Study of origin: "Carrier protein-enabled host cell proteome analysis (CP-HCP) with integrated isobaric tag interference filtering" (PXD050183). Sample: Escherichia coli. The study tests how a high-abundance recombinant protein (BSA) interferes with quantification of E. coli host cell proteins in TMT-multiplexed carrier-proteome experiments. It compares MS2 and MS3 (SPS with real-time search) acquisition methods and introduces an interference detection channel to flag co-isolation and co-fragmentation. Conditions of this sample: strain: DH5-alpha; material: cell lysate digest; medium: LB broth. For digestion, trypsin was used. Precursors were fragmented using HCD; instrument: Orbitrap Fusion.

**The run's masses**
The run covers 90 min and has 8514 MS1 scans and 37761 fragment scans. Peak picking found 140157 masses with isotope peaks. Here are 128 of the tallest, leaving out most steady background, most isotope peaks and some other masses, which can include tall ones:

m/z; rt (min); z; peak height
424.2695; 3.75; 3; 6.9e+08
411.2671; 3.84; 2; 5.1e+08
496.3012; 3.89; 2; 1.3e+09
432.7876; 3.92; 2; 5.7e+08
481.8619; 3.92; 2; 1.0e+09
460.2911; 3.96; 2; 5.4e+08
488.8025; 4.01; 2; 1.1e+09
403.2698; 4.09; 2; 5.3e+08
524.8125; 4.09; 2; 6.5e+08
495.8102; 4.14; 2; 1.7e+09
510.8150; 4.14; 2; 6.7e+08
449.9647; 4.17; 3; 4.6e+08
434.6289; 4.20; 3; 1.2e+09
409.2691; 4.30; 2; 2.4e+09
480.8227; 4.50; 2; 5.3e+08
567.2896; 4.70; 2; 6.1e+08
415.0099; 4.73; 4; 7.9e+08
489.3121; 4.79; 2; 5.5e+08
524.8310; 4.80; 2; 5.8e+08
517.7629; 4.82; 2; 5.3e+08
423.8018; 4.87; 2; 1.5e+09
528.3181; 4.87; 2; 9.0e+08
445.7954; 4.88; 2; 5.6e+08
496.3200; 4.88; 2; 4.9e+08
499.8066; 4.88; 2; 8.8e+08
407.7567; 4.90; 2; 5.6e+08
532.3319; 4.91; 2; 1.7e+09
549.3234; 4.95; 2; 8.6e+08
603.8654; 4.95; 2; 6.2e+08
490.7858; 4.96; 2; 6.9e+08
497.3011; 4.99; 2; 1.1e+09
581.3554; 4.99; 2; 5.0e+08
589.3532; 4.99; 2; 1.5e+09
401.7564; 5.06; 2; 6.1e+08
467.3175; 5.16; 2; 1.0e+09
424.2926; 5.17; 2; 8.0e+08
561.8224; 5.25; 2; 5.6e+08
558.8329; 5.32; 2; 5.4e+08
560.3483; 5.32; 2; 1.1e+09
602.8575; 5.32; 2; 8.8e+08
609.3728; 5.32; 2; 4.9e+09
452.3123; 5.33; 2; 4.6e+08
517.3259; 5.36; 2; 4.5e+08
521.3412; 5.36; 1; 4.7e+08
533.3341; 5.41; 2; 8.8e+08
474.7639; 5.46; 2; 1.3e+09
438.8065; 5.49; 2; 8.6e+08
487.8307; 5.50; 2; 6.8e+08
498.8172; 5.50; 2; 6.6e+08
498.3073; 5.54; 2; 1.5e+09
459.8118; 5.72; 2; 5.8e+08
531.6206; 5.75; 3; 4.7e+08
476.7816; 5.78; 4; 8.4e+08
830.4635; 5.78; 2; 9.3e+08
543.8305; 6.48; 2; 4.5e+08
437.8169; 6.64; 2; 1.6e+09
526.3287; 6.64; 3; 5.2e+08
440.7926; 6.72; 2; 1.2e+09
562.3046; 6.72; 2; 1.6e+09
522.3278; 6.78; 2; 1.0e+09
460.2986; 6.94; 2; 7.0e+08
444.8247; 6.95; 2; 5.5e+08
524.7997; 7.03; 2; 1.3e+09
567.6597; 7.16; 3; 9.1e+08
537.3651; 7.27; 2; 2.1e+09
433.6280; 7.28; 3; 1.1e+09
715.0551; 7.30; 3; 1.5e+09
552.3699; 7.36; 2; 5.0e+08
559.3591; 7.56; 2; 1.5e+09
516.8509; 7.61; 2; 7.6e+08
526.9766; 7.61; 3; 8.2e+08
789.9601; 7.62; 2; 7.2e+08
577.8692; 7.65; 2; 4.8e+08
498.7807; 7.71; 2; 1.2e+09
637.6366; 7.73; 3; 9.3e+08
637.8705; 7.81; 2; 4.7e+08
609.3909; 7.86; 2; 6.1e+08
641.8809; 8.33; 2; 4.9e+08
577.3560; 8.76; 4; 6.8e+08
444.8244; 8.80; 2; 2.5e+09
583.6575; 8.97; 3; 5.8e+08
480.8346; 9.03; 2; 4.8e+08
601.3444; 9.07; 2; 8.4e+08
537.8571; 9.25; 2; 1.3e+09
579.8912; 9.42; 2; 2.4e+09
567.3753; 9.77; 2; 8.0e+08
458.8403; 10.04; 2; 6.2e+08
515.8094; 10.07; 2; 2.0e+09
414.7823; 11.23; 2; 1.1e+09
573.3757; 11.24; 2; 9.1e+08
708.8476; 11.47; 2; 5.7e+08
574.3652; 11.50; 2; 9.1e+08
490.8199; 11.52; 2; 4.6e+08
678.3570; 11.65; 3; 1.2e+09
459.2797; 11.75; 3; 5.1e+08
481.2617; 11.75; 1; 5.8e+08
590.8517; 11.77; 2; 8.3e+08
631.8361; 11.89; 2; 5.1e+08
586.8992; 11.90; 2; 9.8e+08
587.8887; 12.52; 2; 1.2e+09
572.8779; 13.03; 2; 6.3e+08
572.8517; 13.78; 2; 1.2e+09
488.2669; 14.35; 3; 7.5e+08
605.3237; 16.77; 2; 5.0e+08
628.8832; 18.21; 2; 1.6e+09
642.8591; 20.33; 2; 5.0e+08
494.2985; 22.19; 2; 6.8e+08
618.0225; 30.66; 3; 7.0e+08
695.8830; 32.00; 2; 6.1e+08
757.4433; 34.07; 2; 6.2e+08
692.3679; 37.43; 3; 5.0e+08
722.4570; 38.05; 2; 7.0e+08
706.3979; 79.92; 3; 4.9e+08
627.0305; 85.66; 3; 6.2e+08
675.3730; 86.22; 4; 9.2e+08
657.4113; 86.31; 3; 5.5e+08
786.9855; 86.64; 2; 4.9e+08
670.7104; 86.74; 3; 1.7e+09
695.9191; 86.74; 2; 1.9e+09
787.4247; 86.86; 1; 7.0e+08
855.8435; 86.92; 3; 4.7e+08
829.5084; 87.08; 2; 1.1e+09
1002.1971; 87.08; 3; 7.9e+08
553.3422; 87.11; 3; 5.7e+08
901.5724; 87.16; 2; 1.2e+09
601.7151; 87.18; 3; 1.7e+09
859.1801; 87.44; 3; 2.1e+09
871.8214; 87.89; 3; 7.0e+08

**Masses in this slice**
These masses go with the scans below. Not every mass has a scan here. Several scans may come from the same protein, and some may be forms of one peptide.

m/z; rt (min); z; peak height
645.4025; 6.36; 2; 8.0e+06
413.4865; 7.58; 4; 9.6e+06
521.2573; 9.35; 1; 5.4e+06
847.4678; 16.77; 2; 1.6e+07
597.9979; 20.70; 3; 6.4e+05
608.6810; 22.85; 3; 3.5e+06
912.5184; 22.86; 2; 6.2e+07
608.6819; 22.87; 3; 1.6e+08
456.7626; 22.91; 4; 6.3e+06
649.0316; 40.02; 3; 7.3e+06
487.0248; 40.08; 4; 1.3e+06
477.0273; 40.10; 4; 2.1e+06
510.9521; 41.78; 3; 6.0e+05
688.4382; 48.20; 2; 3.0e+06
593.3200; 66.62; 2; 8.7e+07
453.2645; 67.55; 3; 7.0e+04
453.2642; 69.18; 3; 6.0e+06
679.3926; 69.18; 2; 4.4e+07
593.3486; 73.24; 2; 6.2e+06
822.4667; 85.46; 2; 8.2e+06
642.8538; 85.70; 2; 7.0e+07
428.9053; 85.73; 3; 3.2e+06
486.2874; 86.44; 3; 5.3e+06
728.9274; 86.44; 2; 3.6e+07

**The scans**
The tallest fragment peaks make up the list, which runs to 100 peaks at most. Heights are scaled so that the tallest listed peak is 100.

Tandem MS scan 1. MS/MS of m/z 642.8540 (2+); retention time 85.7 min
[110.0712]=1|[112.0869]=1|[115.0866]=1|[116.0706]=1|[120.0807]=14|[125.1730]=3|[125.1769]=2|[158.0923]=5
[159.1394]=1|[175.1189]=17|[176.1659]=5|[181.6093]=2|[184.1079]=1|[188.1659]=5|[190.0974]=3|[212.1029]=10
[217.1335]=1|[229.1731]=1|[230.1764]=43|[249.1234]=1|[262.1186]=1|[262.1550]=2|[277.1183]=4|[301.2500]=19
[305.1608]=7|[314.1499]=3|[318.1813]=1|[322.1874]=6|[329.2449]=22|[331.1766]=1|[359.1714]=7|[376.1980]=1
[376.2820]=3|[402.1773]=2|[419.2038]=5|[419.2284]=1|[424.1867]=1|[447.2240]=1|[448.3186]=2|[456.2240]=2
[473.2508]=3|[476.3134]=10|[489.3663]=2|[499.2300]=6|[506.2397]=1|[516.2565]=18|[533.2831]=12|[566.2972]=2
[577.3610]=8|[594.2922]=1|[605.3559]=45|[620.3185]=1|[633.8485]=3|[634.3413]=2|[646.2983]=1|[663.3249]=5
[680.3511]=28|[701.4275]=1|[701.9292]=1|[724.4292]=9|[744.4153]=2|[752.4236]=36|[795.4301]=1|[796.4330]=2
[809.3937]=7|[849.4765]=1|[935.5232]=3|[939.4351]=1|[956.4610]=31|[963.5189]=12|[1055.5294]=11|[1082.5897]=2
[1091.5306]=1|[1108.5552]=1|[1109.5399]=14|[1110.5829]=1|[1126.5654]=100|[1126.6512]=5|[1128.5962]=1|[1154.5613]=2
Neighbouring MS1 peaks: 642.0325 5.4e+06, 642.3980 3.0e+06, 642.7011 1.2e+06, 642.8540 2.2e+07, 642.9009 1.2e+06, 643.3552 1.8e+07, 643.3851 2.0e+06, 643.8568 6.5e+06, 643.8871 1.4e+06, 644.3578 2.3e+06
Annotated peaks: 175.1189 (y(1)+ +R) | 322.1874 (y(2)+ +F) | 533.2831 (y(4)+ +PN) | 680.3511 (y(5)+ +F) | 809.3937 (y(6)+ +E) | 956.4610 (y(7)+ +F) | 476.3134 (b(2)+ +[TMT6plex]-VF) | 605.3559 (b(3)+ +E) | 752.4236 (b(4)+ +F) | 849.4765 (b(5)+ +P) | 963.5189 (b(6)+ +N) | 1110.5829 (b(7)+ +F) | 158.0923 (y(1)-NH3+) | 305.1608 (y(2)-NH3+) | 419.2038 (y(3)-NH3+) | 516.2565 (y(4)-NH3+) | 663.3249 (y(5)-NH3+) | 939.4351 (y(7)-NH3+) | 448.3186 (a(2)+) | 577.3610 (a(3)+) | 935.5232 (a(6)+) | 1082.5897 (a(7)+) | 633.8485 (prec-H2O++) | 634.3413 (prec-NH3++) | 184.1079 (PN-CO internal) | 212.1029 (PN internal) | 249.1234 (FE-CO internal) | 262.1186 (NF internal) | 277.1183 (FE internal) | 359.1714 (FPN internal) | 424.1867 (FEF internal) | 506.2397 (FPNF internal) | 112.0869 (immonium R-NH3) | 120.0807 (immonium F)
Top candidate: [TMT6plex]-VFEFPNFR
Probability correct: 0.99
Protein: Phosphoglycerate kinase (pgk, P0A799)

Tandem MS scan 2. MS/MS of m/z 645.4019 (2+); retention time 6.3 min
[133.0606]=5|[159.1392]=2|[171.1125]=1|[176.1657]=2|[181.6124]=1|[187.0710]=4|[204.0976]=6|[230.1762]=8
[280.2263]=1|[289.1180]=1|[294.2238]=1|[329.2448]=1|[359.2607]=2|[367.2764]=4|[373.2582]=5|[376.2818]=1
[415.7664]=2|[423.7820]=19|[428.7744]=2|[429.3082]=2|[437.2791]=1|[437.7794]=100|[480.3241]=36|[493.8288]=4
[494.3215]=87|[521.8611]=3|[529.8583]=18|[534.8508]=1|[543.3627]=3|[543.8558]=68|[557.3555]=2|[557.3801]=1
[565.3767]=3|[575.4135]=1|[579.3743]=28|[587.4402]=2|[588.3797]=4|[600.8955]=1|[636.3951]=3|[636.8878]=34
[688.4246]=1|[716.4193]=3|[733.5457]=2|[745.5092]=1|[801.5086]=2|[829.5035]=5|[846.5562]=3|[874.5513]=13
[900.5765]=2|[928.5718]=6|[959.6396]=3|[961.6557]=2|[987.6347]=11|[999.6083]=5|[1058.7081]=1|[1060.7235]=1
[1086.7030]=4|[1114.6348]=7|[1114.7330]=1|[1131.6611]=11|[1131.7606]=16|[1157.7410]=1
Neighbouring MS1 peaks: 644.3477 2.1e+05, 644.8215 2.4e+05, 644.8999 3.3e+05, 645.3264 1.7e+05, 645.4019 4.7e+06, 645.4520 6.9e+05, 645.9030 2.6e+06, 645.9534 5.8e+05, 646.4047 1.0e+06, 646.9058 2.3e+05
Annotated peaks: 133.0606 (y(1)+ +N) | 204.0976 (y(2)+ +A) | 587.4402 (b(1)+ +[TMT6plex]-K[TMT6plex]) | 745.5092 (b(3)+ +GT) | 874.5513 (b(4)+ +E) | 437.7794 (b(4)++) | 987.6347 (b(5)+ +I) | 494.3215 (b(5)++) | 1086.7030 (b(6)+ +V) | 543.8558 (b(6)++) | 1157.7410 (b(7)+ +A) | 579.3743 (b(7)++) | 187.0710 (y(2)-NH3+) | 428.7744 (b(4)-H2O++) | 534.8508 (b(6)-H2O++) | 846.5562 (a(4)+) | 959.6396 (a(5)+) | 1058.7081 (a(6)+) | 636.3951 (prec-H2O++) | 636.8878 (prec-NH3++)
Top candidate: [TMT6plex]-K[TMT6plex]GTEIVAN
Probability correct: 0.95
Protein: Phosphoglycerate kinase (pgk, P0A799)

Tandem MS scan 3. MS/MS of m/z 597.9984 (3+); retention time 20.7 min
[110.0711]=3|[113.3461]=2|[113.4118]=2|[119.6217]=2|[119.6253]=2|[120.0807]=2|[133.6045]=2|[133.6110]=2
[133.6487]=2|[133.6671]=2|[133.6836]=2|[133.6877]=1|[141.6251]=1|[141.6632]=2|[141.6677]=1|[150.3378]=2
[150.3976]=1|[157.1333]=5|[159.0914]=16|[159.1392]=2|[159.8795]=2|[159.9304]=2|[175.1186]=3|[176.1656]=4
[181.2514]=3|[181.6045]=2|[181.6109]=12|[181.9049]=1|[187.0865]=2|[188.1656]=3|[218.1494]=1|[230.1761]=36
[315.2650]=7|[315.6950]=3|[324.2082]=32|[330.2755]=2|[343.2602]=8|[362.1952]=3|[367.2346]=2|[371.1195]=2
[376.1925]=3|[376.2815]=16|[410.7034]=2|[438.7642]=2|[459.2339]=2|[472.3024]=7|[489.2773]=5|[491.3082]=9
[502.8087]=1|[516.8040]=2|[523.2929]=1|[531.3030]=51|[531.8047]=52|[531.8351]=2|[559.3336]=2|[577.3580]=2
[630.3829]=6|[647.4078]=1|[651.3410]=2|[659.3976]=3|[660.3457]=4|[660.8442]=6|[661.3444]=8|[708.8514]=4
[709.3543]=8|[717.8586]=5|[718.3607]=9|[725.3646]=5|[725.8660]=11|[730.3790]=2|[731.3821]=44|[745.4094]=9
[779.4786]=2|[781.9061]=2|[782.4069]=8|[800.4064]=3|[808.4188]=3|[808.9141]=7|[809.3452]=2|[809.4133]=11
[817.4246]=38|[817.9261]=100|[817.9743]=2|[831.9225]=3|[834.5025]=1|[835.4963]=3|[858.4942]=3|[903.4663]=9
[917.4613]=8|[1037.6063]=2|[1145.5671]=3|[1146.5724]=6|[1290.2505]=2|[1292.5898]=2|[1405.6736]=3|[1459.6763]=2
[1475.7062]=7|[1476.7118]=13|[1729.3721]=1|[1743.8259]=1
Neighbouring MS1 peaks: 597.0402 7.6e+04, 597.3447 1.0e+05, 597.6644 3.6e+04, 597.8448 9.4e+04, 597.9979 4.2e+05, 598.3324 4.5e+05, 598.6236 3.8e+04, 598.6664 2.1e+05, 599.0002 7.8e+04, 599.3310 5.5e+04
Annotated peaks: 376.2815 (y(1)+ +K[TMT6plex]) | 491.3082 (y(2)+ +D) | 647.4078 (y(3)+ +R) | 324.2082 (y(3)++) | 531.3030 (y(6)++ +WLD) | 660.8442 (y(9)++ +SGD) | 725.3646 (y(10)++ +E) | 343.2602 (b(1)+ +[TMT6plex]-I) | 472.3024 (b(2)+ +E) | 559.3336 (b(3)+ +S) | 731.3821 (b(5)+ +GD) | 917.4613 (b(6)+ +W) | 1145.5671 (b(8)+ +LD) | 651.3410 (b(9)++ +R) | 708.8514 (b(10)++ +D) | 630.3829 (y(3)-NH3+) | 315.6950 (y(3)-NH3++) | 745.4094 (y(4)-NH3+) | 858.4942 (y(5)-NH3+) | 315.2650 (a(1)+) | 159.0914 (immonium W) | 531.8047 (y(6)++ isotope) | 661.3444 (y(9)++ isotope)
Top candidate: [TMT6plex]-IESGDWLDRDK[TMT6plex]
Probability correct: 0.99
Protein: Gamma-glutamylcyclotransferase family protein YtfP (ytfP, P0AE50)

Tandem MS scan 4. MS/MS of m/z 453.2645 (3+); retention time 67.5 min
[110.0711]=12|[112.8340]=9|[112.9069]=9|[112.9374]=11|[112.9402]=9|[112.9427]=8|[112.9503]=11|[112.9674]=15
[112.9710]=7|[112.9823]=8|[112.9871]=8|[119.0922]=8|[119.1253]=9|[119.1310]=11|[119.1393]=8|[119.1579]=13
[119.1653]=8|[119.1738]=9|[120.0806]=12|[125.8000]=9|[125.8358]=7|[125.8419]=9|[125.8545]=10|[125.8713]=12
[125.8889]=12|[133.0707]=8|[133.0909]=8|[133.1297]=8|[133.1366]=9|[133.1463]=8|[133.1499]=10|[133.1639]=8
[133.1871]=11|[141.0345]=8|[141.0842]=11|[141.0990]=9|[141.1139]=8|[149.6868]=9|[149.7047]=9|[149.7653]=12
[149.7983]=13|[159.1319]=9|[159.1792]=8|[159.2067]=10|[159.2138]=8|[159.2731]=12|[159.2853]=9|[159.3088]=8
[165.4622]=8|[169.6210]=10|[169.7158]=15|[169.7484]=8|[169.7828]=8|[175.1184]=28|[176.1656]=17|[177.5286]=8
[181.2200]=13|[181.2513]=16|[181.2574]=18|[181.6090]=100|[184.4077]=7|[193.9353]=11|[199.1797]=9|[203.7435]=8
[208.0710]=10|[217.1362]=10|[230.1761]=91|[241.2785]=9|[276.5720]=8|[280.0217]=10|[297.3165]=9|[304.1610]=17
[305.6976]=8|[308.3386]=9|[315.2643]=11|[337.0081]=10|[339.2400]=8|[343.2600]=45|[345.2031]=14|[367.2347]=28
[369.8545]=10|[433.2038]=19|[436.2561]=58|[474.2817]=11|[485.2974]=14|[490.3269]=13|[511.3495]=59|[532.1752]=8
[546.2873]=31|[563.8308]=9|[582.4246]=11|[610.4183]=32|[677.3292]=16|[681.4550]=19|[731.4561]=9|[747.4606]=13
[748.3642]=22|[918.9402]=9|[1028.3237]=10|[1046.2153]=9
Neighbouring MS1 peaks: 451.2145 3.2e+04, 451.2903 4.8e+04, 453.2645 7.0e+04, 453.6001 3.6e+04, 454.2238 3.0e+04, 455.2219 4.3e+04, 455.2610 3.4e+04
Annotated peaks: 175.1184 (y(1)+ +R) | 304.1610 (y(2)+ +E) | 433.2038 (y(3)+ +E) | 546.2873 (y(4)+ +L) | 677.3292 (y(5)+ +M) | 748.3642 (y(6)+ +A) | 343.2600 (b(1)+ +[TMT6plex]-L) | 511.3495 (b(3)+ +PA) | 610.4183 (b(4)+ +V) | 681.4550 (b(5)+ +A) | 315.2643 (a(1)+)
Top candidate: [TMT6plex]-LPAVAMLEER
Probability correct: 0.99
Protein: Phosphoglycerate kinase (pgk, P0A799)

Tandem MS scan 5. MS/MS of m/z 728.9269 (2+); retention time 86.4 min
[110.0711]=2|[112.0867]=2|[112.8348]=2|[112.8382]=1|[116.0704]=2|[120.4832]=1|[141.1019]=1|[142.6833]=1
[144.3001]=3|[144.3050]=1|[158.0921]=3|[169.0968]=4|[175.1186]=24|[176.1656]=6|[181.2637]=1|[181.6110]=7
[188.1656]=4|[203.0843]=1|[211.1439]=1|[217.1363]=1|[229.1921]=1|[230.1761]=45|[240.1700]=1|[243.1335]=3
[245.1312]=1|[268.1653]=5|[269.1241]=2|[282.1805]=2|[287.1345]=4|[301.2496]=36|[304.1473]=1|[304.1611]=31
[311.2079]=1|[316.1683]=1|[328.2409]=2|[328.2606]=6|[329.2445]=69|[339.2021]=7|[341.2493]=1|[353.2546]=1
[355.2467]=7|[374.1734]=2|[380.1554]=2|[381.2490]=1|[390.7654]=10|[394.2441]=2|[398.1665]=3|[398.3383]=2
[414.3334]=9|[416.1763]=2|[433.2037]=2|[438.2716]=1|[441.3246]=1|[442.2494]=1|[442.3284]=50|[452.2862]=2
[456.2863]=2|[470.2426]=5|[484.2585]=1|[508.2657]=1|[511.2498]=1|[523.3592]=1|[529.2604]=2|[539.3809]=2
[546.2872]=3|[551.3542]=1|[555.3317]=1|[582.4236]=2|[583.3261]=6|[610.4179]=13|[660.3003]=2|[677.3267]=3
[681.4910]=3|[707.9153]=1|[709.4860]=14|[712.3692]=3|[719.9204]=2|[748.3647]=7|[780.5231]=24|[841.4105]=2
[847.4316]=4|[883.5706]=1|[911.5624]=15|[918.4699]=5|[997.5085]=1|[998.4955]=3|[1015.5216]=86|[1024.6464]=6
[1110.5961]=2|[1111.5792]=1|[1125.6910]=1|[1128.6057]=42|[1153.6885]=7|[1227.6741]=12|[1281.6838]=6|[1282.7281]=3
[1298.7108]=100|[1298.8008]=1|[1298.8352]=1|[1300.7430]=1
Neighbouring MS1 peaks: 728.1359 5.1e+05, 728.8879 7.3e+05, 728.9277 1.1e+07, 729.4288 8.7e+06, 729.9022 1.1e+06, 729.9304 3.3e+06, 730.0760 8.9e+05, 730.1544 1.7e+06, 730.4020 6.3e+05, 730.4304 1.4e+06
Compared with scan 4, this peptide measures about 99.07 Da heavier. Shared peaks include that scan's y(1)+, y(2)+, y(3)+, y(4)+, y(5)+ and y(6)+. Shifted by that mass: that scan's b(1)+ to 442.3284 (b(2)+ here), b(3)+ to 610.4179 (b(4)+ here), b(4)+ to 709.4860 (b(5)+ here), b(5)+ to 780.5231 (b(6)+ here).
Annotated peaks: 175.1186 (y(1)+ +R) | 304.1611 (y(2)+ +E) | 433.2037 (y(3)+ +E) | 546.2872 (y(4)+ +L) | 677.3267 (y(5)+ +M) | 748.3647 (y(6)+ +A) | 847.4316 (y(7)+ +V) | 918.4699 (y(8)+ +A) | 1015.5216 (y(9)+ +P) | 508.2657 (y(9)++) | 1128.6057 (y(10)+ +L) | 329.2445 (b(1)+ +[TMT6plex]-V) | 442.3284 (b(2)+ +L) | 539.3809 (b(3)+ +P) | 610.4179 (b(4)+ +A) | 709.4860 (b(5)+ +V) | 780.5231 (b(6)+ +A) | 911.5624 (b(7)+ +M) | 1024.6464 (b(8)+ +L) | 1153.6885 (b(9)+ +E) | 1282.7281 (b(10)+ +E) | 158.0921 (y(1)-NH3+) | 287.1345 (y(2)-NH3+) | 416.1763 (y(3)-NH3+) | 529.2604 (y(4)-NH3+) | 660.3003 (y(5)-NH3+) | 997.5085 (y(9)-H2O+) | 998.4955 (y(9)-NH3+) | 1110.5961 (y(10)-H2O+) | 1111.5792 (y(10)-NH3+) | 301.2496 (a(1)+) | 414.3334 (a(2)+) | 681.4910 (a(5)+) | 1125.6910 (a(9)+) | 719.9204 (prec-H2O++) | 141.1019 (PA-CO internal) | 169.0968 (PA internal) | 203.0843 (AM internal) | 211.1439 (LP internal) | 217.1363 (ML-CO internal) | 243.1335 (LE internal) | 245.1312 (ML internal) | 268.1653 (PAV internal) | 282.1805 (LPA internal) | 316.1683 (AML internal) | 339.2021 (PAVA internal) | 374.1734 (MLE internal) | 381.2490 (LPAV internal) | 470.2426 (PAVAM internal) | 583.3261 (PAVAML internal) | 112.0867 (immonium R-NH3)
Top candidate: [TMT6plex]-VLPAVAMLEER
Probability correct: 0.99
Protein: Phosphoglycerate kinase (pgk, P0A799)

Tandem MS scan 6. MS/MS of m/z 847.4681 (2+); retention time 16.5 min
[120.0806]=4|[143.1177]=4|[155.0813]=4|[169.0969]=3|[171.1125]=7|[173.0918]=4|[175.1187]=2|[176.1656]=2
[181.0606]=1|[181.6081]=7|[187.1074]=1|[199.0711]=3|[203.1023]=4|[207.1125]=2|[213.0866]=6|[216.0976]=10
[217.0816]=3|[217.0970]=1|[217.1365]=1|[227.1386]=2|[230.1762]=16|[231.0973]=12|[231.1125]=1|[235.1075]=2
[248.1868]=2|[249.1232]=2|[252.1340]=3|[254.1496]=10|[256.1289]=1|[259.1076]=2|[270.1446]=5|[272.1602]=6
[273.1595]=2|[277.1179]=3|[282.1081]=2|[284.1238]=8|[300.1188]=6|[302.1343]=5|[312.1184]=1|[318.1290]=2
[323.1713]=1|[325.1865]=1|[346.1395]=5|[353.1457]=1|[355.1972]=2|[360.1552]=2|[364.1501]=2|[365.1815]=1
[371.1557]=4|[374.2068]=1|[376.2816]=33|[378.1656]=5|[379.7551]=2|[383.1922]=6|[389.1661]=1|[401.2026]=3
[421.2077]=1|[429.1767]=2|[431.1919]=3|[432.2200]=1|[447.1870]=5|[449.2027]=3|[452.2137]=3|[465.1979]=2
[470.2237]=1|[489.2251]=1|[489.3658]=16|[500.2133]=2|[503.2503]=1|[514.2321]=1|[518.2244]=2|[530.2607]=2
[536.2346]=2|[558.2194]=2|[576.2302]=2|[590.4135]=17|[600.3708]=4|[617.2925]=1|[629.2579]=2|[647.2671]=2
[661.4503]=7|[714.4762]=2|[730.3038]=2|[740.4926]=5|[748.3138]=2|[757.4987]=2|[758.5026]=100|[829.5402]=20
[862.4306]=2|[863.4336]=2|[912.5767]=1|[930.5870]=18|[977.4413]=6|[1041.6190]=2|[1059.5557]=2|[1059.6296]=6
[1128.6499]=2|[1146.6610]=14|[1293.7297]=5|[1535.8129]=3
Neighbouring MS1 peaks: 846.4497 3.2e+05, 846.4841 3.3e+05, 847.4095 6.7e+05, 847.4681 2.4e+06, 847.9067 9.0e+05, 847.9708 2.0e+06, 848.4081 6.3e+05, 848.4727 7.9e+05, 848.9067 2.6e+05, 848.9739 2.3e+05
Annotated peaks: 376.2816 (y(1)+ +K[TMT6plex]) | 489.3658 (y(2)+ +L) | 590.4135 (y(3)+ +T) | 661.4503 (y(4)+ +A) | 758.5026 (y(5)+ +P) | 829.5402 (y(6)+ +A) | 930.5870 (y(7)+ +T) | 1059.6296 (y(8)+ +E) | 1146.6610 (y(9)+ +S) | 1293.7297 (y(10)+ +F) | 171.1125 (b(2)+ +VA) | 272.1602 (b(3)+ +T) | 401.2026 (b(4)+ +E) | 740.4926 (y(5)-H2O+) | 912.5767 (y(7)-H2O+) | 1041.6190 (y(8)-H2O+) | 1128.6499 (y(9)-H2O+) | 254.1496 (b(3)-H2O+) | 383.1922 (b(4)-H2O+) | 530.2607 (b(5)-H2O+) | 617.2925 (b(6)-H2O+) | 143.1177 (a(2)+) | 155.0813 (AT-H2O internal) | 169.0969 (AP internal) | 173.0918 (AT internal) | 199.0711 (SE-H2O internal) | 203.1023 (TE-CO internal) | 207.1125 (FS-CO internal) | 213.0866 (TE-H2O internal) | 217.0816 (SE internal) | 217.0970 (FS-H2O internal) | 231.0973 (TE internal) | 235.1075 (FS internal) | 249.1232 (EF-CO internal) | 252.1340 (TAP-H2O internal) | 259.1076 (EF-H2O internal) | 270.1446 (TAP internal) | 277.1179 (EF internal) | 284.1238 (ATE-H2O internal) | 300.1188 (SET-H2O internal) | 302.1343 (ATE internal) | 318.1290 (SET internal) | 346.1395 (EFS-H2O internal) | 360.1552 (TEF-H2O internal) | 364.1501 (EFS internal) | 378.1656 (TEF internal) | 389.1661 (SETA internal) | 449.2027 (ATEF internal) | 465.1979 (TEFS internal) | 120.0806 (immonium F)
Top candidate: VATEFSETAPATLK[TMT6plex]
Probability correct: 0.99
Protein: Phosphoglycerate kinase (pgk, P0A799)

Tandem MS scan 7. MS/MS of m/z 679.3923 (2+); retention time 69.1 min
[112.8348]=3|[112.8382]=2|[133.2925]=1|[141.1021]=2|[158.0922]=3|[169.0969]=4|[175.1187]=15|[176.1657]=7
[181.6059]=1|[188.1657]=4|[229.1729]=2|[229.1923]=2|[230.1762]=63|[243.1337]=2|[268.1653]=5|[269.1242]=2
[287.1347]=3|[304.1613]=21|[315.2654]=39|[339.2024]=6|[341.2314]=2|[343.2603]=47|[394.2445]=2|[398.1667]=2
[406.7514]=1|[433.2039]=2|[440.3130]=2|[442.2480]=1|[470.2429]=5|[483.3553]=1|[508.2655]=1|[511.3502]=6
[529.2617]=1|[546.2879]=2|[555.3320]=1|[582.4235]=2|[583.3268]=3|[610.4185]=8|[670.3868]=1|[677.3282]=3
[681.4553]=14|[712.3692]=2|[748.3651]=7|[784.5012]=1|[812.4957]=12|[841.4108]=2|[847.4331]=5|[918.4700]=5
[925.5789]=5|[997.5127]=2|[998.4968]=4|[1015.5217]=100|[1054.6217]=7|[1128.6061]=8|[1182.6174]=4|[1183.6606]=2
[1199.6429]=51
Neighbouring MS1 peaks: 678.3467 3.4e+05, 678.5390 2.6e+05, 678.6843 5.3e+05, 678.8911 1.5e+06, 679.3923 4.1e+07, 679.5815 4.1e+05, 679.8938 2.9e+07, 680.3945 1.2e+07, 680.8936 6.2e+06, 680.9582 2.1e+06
Same neutral mass as scan 4, at another charge, but 2 min later. Shared peaks include that scan's b(4)+, b(5)+, y(1)+, y(2)+, y(3)+, y(4)+, y(5)+ and y(6)+.
Annotated peaks: 175.1187 (y(1)+ +R) | 304.1613 (y(2)+ +E) | 433.2039 (y(3)+ +E) | 546.2879 (y(4)+ +L) | 677.3282 (y(5)+ +M) | 748.3651 (y(6)+ +A) | 847.4331 (y(7)+ +V) | 918.4700 (y(8)+ +A) | 1015.5217 (y(9)+ +P) | 508.2655 (y(9)++) | 610.4185 (b(4)+) | 681.4553 (b(5)+ +A) | 812.4957 (b(6)+ +M) | 925.5789 (b(7)+ +L) | 1054.6217 (b(8)+ +E) | 1183.6606 (b(9)+ +E) | 158.0922 (y(1)-NH3+) | 287.1347 (y(2)-NH3+) | 529.2617 (y(4)-NH3+) | 997.5127 (y(9)-H2O+) | 998.4968 (y(9)-NH3+) | 670.3868 (prec-H2O++) | 141.1021 (PA-CO internal) | 169.0969 (PA internal) | 243.1337 (LE internal) | 268.1653 (PAV internal) | 339.2024 (PAVA internal) | 470.2429 (PAVAM internal) | 583.3268 (PAVAML internal)
Top candidate: [TMT6plex]-LPAVAMLEER
Probability correct: 0.99
Protein: Phosphoglycerate kinase (pgk, P0A799)

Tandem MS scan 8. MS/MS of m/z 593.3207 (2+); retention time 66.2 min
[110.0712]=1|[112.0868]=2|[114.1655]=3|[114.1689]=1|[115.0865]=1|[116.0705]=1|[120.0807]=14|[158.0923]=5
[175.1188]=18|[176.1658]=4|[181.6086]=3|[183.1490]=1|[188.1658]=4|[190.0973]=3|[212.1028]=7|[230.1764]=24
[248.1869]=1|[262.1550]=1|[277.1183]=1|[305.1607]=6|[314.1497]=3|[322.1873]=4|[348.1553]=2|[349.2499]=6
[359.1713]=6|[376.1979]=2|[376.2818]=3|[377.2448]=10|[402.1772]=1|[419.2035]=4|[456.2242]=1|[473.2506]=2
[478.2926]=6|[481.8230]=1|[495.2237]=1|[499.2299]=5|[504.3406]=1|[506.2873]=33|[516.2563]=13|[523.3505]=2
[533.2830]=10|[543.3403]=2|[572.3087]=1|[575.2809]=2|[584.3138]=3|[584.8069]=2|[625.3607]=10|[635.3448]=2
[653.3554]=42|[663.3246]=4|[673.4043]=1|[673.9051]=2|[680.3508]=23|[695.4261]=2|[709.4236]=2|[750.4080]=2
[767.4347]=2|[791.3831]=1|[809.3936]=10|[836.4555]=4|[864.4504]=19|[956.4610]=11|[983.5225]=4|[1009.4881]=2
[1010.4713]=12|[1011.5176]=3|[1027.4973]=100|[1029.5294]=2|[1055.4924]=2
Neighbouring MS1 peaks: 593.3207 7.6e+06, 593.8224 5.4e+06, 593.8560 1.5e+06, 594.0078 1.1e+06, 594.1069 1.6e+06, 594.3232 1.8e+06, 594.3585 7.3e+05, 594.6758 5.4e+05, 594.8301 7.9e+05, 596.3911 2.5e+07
Compared with scan 1, the neutral mass is about 99.07 Da lighter. Shared peaks include that scan's y(1)+, y(2)+, y(4)+, y(5)+ and y(6)+. Moved by the same mass: that scan's b(2)+ to 377.2448 (b(1)+ here), b(3)+ to 506.2873 (b(2)+ here), b(4)+ to 653.3554 (b(3)+ here), b(5)+ to 750.4080 (b(4)+ here), b(6)+ to 864.4504 (b(5)+ here).
Annotated peaks: 175.1188 (y(1)+ +R) | 322.1873 (y(2)+ +F) | 533.2830 (y(4)+ +PN) | 680.3508 (y(5)+ +F) | 809.3936 (y(6)+ +E) | 377.2448 (b(1)+ +[TMT6plex]-F) | 506.2873 (b(2)+ +E) | 653.3554 (b(3)+ +F) | 750.4080 (b(4)+ +P) | 864.4504 (b(5)+ +N) | 1011.5176 (b(6)+ +F) | 158.0923 (y(1)-NH3+) | 305.1607 (y(2)-NH3+) | 419.2035 (y(3)-NH3+) | 516.2563 (y(4)-NH3+) | 663.3246 (y(5)-NH3+) | 791.3831 (y(6)-H2O+) | 635.3448 (b(3)-H2O+) | 349.2499 (a(1)+) | 478.2926 (a(2)+) | 625.3607 (a(3)+) | 836.4555 (a(5)+) | 983.5225 (a(6)+) | 584.3138 (prec-H2O++) | 584.8069 (prec-NH3++) | 212.1028 (PN internal) | 277.1183 (EF internal) | 359.1713 (FPN internal) | 112.0868 (immonium R-NH3) | 120.0807 (immonium F)
Top candidate: [TMT6plex]-FEFPNFR
Probability correct: 0.99
Protein: Phosphoglycerate kinase (pgk, P0A799)

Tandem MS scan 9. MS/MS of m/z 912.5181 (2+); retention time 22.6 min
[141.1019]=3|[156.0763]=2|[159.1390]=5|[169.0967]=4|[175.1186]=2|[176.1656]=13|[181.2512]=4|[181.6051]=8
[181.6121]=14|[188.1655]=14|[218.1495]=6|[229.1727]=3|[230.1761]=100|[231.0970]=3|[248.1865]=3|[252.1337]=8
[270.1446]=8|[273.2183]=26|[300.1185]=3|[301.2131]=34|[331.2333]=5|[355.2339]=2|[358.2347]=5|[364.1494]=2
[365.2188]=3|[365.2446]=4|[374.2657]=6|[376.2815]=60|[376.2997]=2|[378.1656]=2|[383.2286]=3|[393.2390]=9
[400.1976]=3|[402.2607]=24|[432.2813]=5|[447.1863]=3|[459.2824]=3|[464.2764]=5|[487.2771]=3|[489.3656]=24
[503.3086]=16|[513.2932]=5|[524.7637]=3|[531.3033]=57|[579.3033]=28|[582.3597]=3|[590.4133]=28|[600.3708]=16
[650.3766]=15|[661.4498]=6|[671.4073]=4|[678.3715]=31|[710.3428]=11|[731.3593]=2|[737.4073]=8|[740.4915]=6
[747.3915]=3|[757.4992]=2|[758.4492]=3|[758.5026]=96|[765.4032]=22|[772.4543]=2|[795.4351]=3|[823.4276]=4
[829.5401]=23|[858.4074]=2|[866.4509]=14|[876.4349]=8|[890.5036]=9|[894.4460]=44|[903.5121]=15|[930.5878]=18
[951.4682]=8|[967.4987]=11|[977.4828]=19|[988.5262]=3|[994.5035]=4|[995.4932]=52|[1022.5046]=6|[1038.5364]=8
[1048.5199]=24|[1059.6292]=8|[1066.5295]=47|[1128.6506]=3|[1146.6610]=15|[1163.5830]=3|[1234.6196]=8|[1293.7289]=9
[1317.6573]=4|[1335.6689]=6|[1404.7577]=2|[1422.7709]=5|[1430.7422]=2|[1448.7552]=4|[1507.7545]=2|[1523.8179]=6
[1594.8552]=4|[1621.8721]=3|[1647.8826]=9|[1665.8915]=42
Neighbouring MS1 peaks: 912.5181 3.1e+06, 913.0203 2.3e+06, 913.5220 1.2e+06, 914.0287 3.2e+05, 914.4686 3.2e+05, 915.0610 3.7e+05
Relative to scan 6, the neutral mass is about 130.10 Da heavier. The peaks in common include scan 6's y(3)+, y(4)+, y(5)+, y(6)+, y(7)+, y(8)+, y(9)+ and y(10)+. Moved by the same mass: scan 6's b(2)+ to 301.2131 (b(1)+ here), b(3)+ to 402.2607 (b(2)+ here), b(4)+ to 531.3033 (b(3)+ here).
Annotated peaks: 376.2815 (y(1)+ +K[TMT6plex]) | 489.3656 (y(2)+ +L) | 590.4133 (y(3)+ +T) | 661.4498 (y(4)+ +A) | 758.5026 (y(5)+ +P) | 829.5401 (y(6)+ +A) | 930.5878 (y(7)+ +T) | 1059.6292 (y(8)+ +E) | 1146.6610 (y(9)+ +S) | 1293.7289 (y(10)+ +F) | 1422.7709 (y(11)+ +E) | 1523.8179 (y(12)+ +T) | 301.2131 (b(1)+ +[TMT6plex]-A) | 402.2607 (b(2)+ +T) | 531.3033 (b(3)+ +E) | 678.3715 (b(4)+ +F) | 765.4032 (b(5)+ +S) | 894.4460 (b(6)+ +E) | 995.4932 (b(7)+ +T) | 1066.5295 (b(8)+ +A) | 1163.5830 (b(9)+ +P) | 1234.6196 (b(10)+ +A) | 1335.6689 (b(11)+ +T) | 1448.7552 (b(12)+ +L) | 740.4915 (y(5)-H2O+) | 1128.6506 (y(9)-H2O+) | 1404.7577 (y(11)-H2O+) | 513.2932 (b(3)-H2O+) | 747.3915 (b(5)-H2O+) | 876.4349 (b(6)-H2O+) | 977.4828 (b(7)-H2O+) | 1048.5199 (b(8)-H2O+) | 1317.6573 (b(11)-H2O+) | 1430.7422 (b(12)-H2O+) | 273.2183 (a(1)+) | 374.2657 (a(2)+) | 503.3086 (a(3)+) | 650.3766 (a(4)+) | 737.4073 (a(5)+) | 866.4509 (a(6)+) | 967.4987 (a(7)+) | 1038.5364 (a(8)+) | 903.5121 (prec-H2O++) | 141.1019 (AP-CO internal) | 169.0967 (AP internal) | 231.0970 (TE internal) | 252.1337 (TAP-H2O internal) | 270.1446 (TAP internal) | 364.1494 (EFS internal) | 378.1656 (TEF internal) | 383.2286 (PATL internal)
Top candidate: [TMT6plex]-ATEFSETAPATLK[TMT6plex]
Probability correct: 0.99
Protein: Phosphoglycerate kinase (pgk, P0A799)

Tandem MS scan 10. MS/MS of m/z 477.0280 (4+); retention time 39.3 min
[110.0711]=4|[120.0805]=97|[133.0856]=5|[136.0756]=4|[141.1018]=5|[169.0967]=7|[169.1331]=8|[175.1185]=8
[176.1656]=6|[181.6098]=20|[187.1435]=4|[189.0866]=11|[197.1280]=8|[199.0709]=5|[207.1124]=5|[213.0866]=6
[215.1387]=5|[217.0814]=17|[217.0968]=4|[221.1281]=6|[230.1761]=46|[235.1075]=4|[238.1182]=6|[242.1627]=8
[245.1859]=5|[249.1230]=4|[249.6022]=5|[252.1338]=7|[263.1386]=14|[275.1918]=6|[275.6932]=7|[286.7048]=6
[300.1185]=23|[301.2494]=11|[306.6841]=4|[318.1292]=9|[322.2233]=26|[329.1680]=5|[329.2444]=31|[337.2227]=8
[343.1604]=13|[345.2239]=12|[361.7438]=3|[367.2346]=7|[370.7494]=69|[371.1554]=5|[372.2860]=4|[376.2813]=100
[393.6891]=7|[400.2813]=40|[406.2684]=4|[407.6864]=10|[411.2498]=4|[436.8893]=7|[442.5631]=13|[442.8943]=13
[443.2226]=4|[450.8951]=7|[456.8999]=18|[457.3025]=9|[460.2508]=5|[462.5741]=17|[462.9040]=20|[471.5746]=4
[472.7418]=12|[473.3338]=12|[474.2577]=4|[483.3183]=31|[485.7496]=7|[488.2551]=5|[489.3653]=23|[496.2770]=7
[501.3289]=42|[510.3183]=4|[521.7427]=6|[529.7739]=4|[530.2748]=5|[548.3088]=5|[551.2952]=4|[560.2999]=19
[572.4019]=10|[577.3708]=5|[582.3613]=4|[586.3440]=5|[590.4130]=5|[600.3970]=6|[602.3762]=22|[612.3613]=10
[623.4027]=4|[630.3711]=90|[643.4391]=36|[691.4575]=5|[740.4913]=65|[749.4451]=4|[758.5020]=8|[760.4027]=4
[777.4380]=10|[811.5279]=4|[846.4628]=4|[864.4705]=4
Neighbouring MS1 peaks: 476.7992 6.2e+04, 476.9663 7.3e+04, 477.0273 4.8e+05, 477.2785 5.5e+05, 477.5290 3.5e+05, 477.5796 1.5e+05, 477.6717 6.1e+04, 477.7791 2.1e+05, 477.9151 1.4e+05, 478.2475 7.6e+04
Annotated peaks: -
Top candidate: not identified

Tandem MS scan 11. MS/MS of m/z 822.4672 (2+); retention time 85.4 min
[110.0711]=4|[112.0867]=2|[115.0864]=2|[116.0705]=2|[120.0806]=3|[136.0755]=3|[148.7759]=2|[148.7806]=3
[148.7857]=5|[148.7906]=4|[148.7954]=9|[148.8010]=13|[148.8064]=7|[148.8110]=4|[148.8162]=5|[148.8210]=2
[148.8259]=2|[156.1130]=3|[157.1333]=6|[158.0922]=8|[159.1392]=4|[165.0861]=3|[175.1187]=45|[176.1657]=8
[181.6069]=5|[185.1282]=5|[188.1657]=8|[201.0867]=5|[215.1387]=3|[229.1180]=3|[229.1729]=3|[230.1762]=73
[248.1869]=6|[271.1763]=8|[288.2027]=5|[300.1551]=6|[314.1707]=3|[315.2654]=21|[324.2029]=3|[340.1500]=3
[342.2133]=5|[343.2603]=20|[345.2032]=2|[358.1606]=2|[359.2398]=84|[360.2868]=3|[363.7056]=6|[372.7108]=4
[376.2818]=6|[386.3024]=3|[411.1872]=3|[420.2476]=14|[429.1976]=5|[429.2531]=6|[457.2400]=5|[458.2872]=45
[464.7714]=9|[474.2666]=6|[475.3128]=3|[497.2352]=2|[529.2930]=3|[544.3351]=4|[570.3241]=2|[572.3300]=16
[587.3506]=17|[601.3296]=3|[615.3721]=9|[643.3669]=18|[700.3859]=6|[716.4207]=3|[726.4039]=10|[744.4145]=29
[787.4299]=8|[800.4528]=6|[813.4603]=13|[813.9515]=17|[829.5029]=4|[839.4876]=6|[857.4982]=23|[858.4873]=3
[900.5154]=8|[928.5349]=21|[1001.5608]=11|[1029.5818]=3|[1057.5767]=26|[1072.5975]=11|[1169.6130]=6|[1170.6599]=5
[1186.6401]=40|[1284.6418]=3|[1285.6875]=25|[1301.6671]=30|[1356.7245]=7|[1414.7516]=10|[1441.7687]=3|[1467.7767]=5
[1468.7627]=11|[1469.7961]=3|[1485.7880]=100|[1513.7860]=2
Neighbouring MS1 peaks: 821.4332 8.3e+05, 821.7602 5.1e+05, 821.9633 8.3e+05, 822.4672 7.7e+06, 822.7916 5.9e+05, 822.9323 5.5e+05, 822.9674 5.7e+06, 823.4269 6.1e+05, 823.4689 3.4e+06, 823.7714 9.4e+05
Annotated peaks: 175.1187 (y(1)+ +R) | 288.2027 (y(2)+ +L) | 359.2398 (y(3)+ +A) | 474.2666 (y(4)+ +D) | 587.3506 (y(5)+ +L) | 787.4299 (y(7)+ +AE) | 900.5154 (y(8)+ +L) | 1001.5608 (y(9)+ +T) | 1072.5975 (y(10)+ +A) | 1186.6401 (y(11)+ +N) | 1301.6671 (y(12)+ +D) | 343.2603 (b(1)+ +[TMT6plex]-I) | 458.2872 (b(2)+ +D) | 572.3300 (b(3)+ +N) | 643.3669 (b(4)+ +A) | 744.4145 (b(5)+ +T) | 857.4982 (b(6)+ +L) | 928.5349 (b(7)+ +A) | 1057.5767 (b(8)+ +E) | 1170.6599 (b(9)+ +L) | 1285.6875 (b(10)+ +D) | 1356.7245 (b(11)+ +A) | 1469.7961 (b(12)+ +L) | 158.0922 (y(1)-NH3+) | 271.1763 (y(2)-NH3+) | 342.2133 (y(3)-NH3+) | 457.2400 (y(4)-NH3+) | 570.3241 (y(5)-NH3+) | 1169.6130 (y(11)-NH3+) | 1284.6418 (y(12)-NH3+) | 726.4039 (b(5)-H2O+) | 839.4876 (b(6)-H2O+) | 315.2654 (a(1)+) | 544.3351 (a(3)+) | 829.5029 (a(6)+) | 1029.5818 (a(8)+) | 813.4603 (prec-H2O++) | 813.9515 (prec-NH3++) | 157.1333 (LA-CO internal) | 185.1282 (LA internal) | 201.0867 (AE internal) | 215.1387 (TL internal) | 229.1180 (LD internal) | 300.1551 (LDA internal) | 314.1707 (LAE internal) | 340.1500 (ELD-H2O internal) | 358.1606 (ELD internal) | 429.1976 (AELD internal) | 112.0867 (immonium R-NH3)
Top candidate: [TMT6plex]-IDNATLAELDALR
Probability correct: 0.99
Protein: Gamma-glutamylcyclotransferase family protein YtfP (ytfP, P0AE50)

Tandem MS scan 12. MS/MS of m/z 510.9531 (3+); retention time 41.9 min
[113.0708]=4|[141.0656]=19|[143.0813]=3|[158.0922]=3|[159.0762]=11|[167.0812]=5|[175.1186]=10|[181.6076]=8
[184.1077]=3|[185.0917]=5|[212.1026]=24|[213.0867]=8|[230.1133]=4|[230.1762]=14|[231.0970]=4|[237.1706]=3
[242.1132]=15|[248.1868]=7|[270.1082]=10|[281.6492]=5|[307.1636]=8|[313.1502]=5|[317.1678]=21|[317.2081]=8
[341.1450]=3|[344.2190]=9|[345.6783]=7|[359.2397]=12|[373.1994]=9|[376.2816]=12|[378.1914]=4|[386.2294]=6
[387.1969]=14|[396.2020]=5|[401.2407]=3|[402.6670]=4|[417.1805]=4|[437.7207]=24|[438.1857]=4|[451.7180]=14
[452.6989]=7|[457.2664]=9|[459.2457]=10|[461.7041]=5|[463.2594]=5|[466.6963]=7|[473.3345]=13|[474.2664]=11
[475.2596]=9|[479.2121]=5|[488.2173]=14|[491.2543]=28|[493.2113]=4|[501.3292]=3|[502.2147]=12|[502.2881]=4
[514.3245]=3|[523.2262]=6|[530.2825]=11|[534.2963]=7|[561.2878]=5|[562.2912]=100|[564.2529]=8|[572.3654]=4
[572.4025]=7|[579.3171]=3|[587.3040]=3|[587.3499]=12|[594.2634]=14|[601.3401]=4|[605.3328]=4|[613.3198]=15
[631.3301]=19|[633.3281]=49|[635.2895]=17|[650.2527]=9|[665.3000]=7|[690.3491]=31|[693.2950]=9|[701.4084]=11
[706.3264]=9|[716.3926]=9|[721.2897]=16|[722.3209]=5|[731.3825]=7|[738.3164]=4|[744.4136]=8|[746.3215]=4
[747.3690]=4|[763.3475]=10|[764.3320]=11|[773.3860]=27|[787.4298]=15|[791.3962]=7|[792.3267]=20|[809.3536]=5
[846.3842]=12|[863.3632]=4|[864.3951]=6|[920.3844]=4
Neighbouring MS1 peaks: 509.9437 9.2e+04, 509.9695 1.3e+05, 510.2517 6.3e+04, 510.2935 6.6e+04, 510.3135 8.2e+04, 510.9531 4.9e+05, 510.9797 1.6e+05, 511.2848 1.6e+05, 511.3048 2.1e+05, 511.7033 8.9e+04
Against scan 11, this peptide measures about 113.08 Da lighter. Recurring here: scan 11's y(1)+, y(3)+, y(4)+, y(5)+ and y(7)+. Shifted by that mass: that scan's b(5)+ to 631.3301 (b(4)+ here), b(6)+ to 744.4136 (b(5)+ here).
Annotated peaks: 175.1186 (y(1)+ +R) | 359.2397 (y(3)+ +AL) | 474.2664 (y(4)+ +D) | 587.3499 (y(5)+ +L) | 716.3926 (y(6)+ +E) | 787.4298 (y(7)+ +A) | 631.3301 (b(4)+) | 744.4136 (b(5)+ +L) | 158.0922 (y(1)-NH3+) | 613.3198 (b(4)-H2O+)
Top candidate: [TMT6plex]-DNATLAELDALR
Probability correct: 0.90
Protein: Gamma-glutamylcyclotransferase family protein YtfP (ytfP, P0AE50)

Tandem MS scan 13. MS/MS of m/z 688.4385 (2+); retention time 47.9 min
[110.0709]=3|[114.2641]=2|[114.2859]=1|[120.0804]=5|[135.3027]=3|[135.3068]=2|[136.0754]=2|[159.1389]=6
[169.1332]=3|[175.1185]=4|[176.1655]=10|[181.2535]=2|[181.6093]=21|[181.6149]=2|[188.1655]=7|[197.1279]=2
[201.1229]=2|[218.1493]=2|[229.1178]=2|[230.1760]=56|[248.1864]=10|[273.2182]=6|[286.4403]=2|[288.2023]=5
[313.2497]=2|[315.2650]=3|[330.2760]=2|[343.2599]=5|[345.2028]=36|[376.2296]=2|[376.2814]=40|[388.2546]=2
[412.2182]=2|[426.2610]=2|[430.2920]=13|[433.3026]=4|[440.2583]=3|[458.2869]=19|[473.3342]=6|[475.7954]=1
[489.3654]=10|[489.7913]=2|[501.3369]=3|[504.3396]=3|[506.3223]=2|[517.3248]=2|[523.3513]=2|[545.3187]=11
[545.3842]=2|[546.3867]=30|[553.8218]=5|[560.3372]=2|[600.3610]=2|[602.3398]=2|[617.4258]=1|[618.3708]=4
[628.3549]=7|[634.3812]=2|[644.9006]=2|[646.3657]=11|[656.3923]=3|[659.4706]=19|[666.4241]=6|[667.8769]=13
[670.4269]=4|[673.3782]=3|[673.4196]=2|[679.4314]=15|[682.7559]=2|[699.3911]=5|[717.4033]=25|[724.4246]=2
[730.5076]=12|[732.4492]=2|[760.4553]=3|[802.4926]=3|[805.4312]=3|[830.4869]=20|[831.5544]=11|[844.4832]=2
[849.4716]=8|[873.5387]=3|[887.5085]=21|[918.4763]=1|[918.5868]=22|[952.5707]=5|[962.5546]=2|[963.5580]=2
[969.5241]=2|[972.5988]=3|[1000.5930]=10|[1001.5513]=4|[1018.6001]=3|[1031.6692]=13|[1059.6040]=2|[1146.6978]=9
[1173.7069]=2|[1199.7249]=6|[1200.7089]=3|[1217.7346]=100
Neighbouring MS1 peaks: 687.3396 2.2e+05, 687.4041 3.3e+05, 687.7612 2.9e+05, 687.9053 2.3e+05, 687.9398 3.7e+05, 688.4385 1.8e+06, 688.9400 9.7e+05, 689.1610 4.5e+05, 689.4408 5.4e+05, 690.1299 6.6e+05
Annotated peaks: 376.2814 (y(1)+ +K[TMT6plex]) | 489.3654 (y(2)+ +L) | 546.3867 (y(3)+ +G) | 659.4706 (y(4)+ +L) | 730.5076 (y(5)+ +A) | 831.5544 (y(6)+ +T) | 918.5868 (y(7)+ +S) | 1031.6692 (y(8)+ +I) | 345.2028 (b(1)+ +[TMT6plex]-D) | 458.2869 (b(2)+ +I) | 545.3187 (b(3)+ +S) | 646.3657 (b(4)+ +T) | 717.4033 (b(5)+ +A) | 830.4869 (b(6)+ +L) | 887.5085 (b(7)+ +G) | 1000.5930 (b(8)+ +L) | 628.3549 (b(4)-H2O+) | 699.3911 (b(5)-H2O+) | 430.2920 (a(2)+) | 517.3248 (a(3)+) | 618.3708 (a(4)+) | 802.4926 (a(6)+) | 972.5988 (a(8)+) | 679.4314 (prec-H2O++) | 201.1229 (IS internal)
Top candidate: [TMT6plex]-DISTALGLK[TMT6plex]
Probability correct: 0.99
Protein: HTH-type transcriptional repressor AllR (allR, P0ACN6)

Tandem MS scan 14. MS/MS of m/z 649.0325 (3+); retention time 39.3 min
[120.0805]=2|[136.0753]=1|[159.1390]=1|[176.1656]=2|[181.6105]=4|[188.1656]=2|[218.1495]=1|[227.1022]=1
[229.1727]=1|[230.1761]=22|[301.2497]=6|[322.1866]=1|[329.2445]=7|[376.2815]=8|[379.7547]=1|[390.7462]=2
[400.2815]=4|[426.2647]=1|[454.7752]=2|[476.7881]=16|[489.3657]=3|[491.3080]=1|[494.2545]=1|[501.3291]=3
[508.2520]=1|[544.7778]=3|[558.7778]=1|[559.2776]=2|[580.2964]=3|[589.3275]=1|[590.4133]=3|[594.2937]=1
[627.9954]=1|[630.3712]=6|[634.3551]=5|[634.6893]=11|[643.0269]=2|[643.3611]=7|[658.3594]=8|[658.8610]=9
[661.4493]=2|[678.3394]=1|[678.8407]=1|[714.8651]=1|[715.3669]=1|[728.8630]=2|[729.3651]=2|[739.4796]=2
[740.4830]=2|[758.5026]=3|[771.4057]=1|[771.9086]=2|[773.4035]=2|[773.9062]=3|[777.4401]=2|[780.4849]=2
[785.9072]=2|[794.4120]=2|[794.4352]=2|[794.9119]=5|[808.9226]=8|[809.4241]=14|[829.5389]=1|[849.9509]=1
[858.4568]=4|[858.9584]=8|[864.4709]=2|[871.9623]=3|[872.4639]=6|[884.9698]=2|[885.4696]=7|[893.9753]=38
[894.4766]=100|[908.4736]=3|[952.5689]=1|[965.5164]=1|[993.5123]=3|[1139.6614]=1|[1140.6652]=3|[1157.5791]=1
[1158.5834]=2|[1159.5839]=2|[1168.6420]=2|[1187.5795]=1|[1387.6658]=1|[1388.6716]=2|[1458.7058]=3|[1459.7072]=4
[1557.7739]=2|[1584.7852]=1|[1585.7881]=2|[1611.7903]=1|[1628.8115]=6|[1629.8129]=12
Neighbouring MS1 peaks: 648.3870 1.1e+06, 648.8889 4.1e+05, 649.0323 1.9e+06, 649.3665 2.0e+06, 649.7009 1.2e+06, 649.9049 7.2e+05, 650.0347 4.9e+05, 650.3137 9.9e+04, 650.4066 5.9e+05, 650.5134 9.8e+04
Annotated peaks: -
Top candidate: no peptide assigned

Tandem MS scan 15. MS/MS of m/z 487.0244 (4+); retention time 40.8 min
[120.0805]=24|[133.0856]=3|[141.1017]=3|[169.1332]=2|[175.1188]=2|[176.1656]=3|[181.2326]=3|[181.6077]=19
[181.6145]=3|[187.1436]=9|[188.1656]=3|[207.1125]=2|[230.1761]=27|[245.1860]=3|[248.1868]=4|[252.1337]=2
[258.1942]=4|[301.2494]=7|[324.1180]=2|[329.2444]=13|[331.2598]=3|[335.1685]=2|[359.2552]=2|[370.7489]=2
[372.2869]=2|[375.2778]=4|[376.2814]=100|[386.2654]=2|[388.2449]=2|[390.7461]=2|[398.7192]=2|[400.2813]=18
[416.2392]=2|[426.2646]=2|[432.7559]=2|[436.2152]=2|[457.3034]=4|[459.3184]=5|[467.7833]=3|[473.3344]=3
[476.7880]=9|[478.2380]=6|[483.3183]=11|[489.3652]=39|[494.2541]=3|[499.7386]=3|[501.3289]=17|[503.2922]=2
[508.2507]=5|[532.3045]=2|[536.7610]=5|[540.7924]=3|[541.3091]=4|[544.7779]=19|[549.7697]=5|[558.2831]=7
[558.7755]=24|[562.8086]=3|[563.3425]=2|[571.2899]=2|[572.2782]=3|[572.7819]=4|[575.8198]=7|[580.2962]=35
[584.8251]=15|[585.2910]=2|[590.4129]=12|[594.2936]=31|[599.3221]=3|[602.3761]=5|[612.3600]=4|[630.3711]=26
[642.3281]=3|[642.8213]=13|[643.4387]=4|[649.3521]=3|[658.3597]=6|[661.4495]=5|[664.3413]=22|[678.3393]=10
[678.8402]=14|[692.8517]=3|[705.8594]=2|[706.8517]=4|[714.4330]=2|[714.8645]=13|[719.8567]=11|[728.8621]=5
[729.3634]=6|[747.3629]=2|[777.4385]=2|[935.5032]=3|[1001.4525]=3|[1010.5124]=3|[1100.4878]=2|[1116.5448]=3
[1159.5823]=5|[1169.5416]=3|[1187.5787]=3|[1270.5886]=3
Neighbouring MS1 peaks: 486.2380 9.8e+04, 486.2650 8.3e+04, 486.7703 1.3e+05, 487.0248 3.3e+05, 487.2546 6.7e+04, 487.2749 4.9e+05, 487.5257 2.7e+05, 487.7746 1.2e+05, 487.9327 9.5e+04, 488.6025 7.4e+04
Against scan 6, this peptide measures about 251.15 Da heavier. Recurring here: that scan's y(1)+, y(2)+, y(3)+ and y(4)+.
Annotated peaks: 376.2814 (y(1)+ +K[TMT6plex]) | 489.3652 (y(2)+ +L) | 245.1860 (y(2)++) | 590.4129 (y(3)+ +T) | 661.4495 (y(4)+ +A) | 541.3091 (y(8)++) | 584.8251 (y(9)++ +S) | 658.3597 (y(10)++ +F) | 329.2444 (b(1)+ +[TMT6plex]-V) | 400.2813 (b(2)+ +A) | 501.3289 (b(3)+ +T) | 630.3711 (b(4)+ +E) | 777.4385 (b(5)+ +F) | 1116.5448 (b(8)+ +SE[Cation:Na]T) | 1187.5787 (b(9)+ +A) | 359.2552 (y(1)-NH3+) | 643.4387 (y(4)-H2O+) | 370.7489 (y(5)-H2O++) | 532.3045 (y(8)-H2O++) | 575.8198 (y(9)-H2O++) | 649.3521 (y(10)-H2O++) | 483.3183 (b(3)-H2O+) | 612.3600 (b(4)-H2O+) | 301.2494 (a(1)+) | 372.2869 (a(2)+) | 473.3344 (a(3)+) | 602.3761 (a(4)+) | 1159.5823 (a(9)+) | 324.1180 (E[Cation:Na]TA internal) | 120.0805 (immonium F)
Top candidate: [TMT6plex]-VATEFSETAPATLK[TMT6plex] plus a sodium ion in place of a proton (+21.982 Da), site not determined
Probability correct: 0.90
Protein: Phosphoglycerate kinase (pgk, P0A799)

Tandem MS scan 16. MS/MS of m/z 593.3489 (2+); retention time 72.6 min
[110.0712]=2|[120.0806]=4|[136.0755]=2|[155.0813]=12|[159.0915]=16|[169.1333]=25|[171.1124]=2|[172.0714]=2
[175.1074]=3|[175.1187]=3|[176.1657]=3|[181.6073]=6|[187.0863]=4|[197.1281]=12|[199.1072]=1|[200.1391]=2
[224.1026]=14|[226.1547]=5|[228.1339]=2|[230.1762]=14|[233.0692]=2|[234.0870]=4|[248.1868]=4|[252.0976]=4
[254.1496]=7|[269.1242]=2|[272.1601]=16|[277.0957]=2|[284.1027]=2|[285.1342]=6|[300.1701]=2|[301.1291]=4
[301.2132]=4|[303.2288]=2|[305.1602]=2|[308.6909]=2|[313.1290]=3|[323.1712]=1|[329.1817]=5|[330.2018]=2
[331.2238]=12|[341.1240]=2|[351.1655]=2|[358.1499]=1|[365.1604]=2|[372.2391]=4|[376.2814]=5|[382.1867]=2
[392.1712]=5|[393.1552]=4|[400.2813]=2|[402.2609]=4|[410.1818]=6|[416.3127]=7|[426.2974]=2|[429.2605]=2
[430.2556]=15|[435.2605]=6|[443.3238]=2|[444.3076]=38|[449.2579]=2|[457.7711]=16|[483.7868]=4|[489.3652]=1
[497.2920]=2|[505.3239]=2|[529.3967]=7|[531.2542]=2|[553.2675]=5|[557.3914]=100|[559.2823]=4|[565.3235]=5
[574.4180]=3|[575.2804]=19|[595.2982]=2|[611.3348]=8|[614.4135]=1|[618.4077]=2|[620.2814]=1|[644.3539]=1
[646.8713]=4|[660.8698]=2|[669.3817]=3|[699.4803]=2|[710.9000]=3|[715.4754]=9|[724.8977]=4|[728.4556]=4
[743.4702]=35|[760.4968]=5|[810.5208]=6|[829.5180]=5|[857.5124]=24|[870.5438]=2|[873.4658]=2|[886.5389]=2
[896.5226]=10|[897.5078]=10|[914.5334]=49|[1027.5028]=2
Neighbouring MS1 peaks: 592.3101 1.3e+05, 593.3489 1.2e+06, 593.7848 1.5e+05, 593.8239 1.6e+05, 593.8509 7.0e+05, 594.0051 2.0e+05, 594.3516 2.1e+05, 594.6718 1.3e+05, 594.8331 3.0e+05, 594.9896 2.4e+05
Annotated peaks: 175.1074 (y(2)+ +VG) | 272.1601 (y(3)+ +P) | 329.1817 (y(4)+ +G) | 331.2238 (b(1)+ +[TMT6plex]-T) | 444.3076 (b(2)+ +I) | 557.3914 (b(3)+ +L) | 743.4702 (b(4)+ +W) | 857.5124 (b(5)+ +N) | 914.5334 (b(6)+ +G) | 254.1496 (y(3)-H2O+) | 426.2974 (b(2)-H2O+) | 896.5226 (b(6)-H2O+) | 897.5078 (b(6)-NH3+) | 303.2288 (a(1)+) | 416.3127 (a(2)+) | 529.3967 (a(3)+) | 715.4754 (a(4)+) | 829.5180 (a(5)+) | 886.5389 (a(6)+) | 155.0813 (GP internal) | 169.1333 (PV-CO internal) | 172.0714 (NG internal) | 197.1281 (PV internal) | 269.1242 (NGP internal) | 300.1701 (LW internal) | 301.1291 (WN internal) | 358.1499 (WNG internal) | 159.0915 (immonium W)
Top candidate: [TMT6plex]-TILWNGPVG
Probability correct: 0.99
Protein: Phosphoglycerate kinase (pgk, P0A799)

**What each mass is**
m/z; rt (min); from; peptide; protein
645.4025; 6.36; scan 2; [TMT6plex]-K[TMT6plex]GTEIVAN; pgk
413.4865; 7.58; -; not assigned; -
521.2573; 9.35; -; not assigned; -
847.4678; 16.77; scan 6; VATEFSETAPATLK[TMT6plex]; pgk
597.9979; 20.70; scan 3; [TMT6plex]-IESGDWLDRDK[TMT6plex]; ytfP
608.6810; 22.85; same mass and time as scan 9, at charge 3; [TMT6plex]-ATEFSETAPATLK[TMT6plex]; pgk
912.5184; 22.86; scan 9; [TMT6plex]-ATEFSETAPATLK[TMT6plex]; pgk
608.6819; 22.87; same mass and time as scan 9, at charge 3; [TMT6plex]-ATEFSETAPATLK[TMT6plex]; pgk
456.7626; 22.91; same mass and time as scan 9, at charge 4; [TMT6plex]-ATEFSETAPATLK[TMT6plex]; pgk
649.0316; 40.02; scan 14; not assigned; -
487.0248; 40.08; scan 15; [TMT6plex]-VATEFSETAPATLK[TMT6plex], carrying a sodium ion in place of a proton (+21.982 Da) at an undetermined site; pgk
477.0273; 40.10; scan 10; not assigned; -
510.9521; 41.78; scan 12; [TMT6plex]-DNATLAELDALR; ytfP
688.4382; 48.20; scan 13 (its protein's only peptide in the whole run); [TMT6plex]-DISTALGLK[TMT6plex]; allR (rests on one peptide)
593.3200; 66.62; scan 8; [TMT6plex]-FEFPNFR; pgk
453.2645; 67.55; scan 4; [TMT6plex]-LPAVAMLEER; pgk
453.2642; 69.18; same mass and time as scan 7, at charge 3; [TMT6plex]-LPAVAMLEER; pgk
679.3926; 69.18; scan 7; [TMT6plex]-LPAVAMLEER; pgk
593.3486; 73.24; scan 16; [TMT6plex]-TILWNGPVG; pgk
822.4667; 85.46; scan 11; [TMT6plex]-IDNATLAELDALR; ytfP
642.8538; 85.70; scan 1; [TMT6plex]-VFEFPNFR; pgk
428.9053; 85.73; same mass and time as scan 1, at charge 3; [TMT6plex]-VFEFPNFR; pgk
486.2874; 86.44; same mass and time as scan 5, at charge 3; [TMT6plex]-VLPAVAMLEER; pgk
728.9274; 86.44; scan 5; [TMT6plex]-VLPAVAMLEER; pgk

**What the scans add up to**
- Scans 1, 2, 4, 5, 6, 7, 8, 9, 15 and 16: 8 peptides of Phosphoglycerate kinase (pgk, P0A799). These scans cover residues 259-272, 303-327 and 374-384 of its 387 residues.
- Scans 3, 11 and 12: 3 peptides of Gamma-glutamylcyclotransferase family protein YtfP (ytfP, P0AE50). These scans cover residues 58-70 and 103-113 of its 113 residues.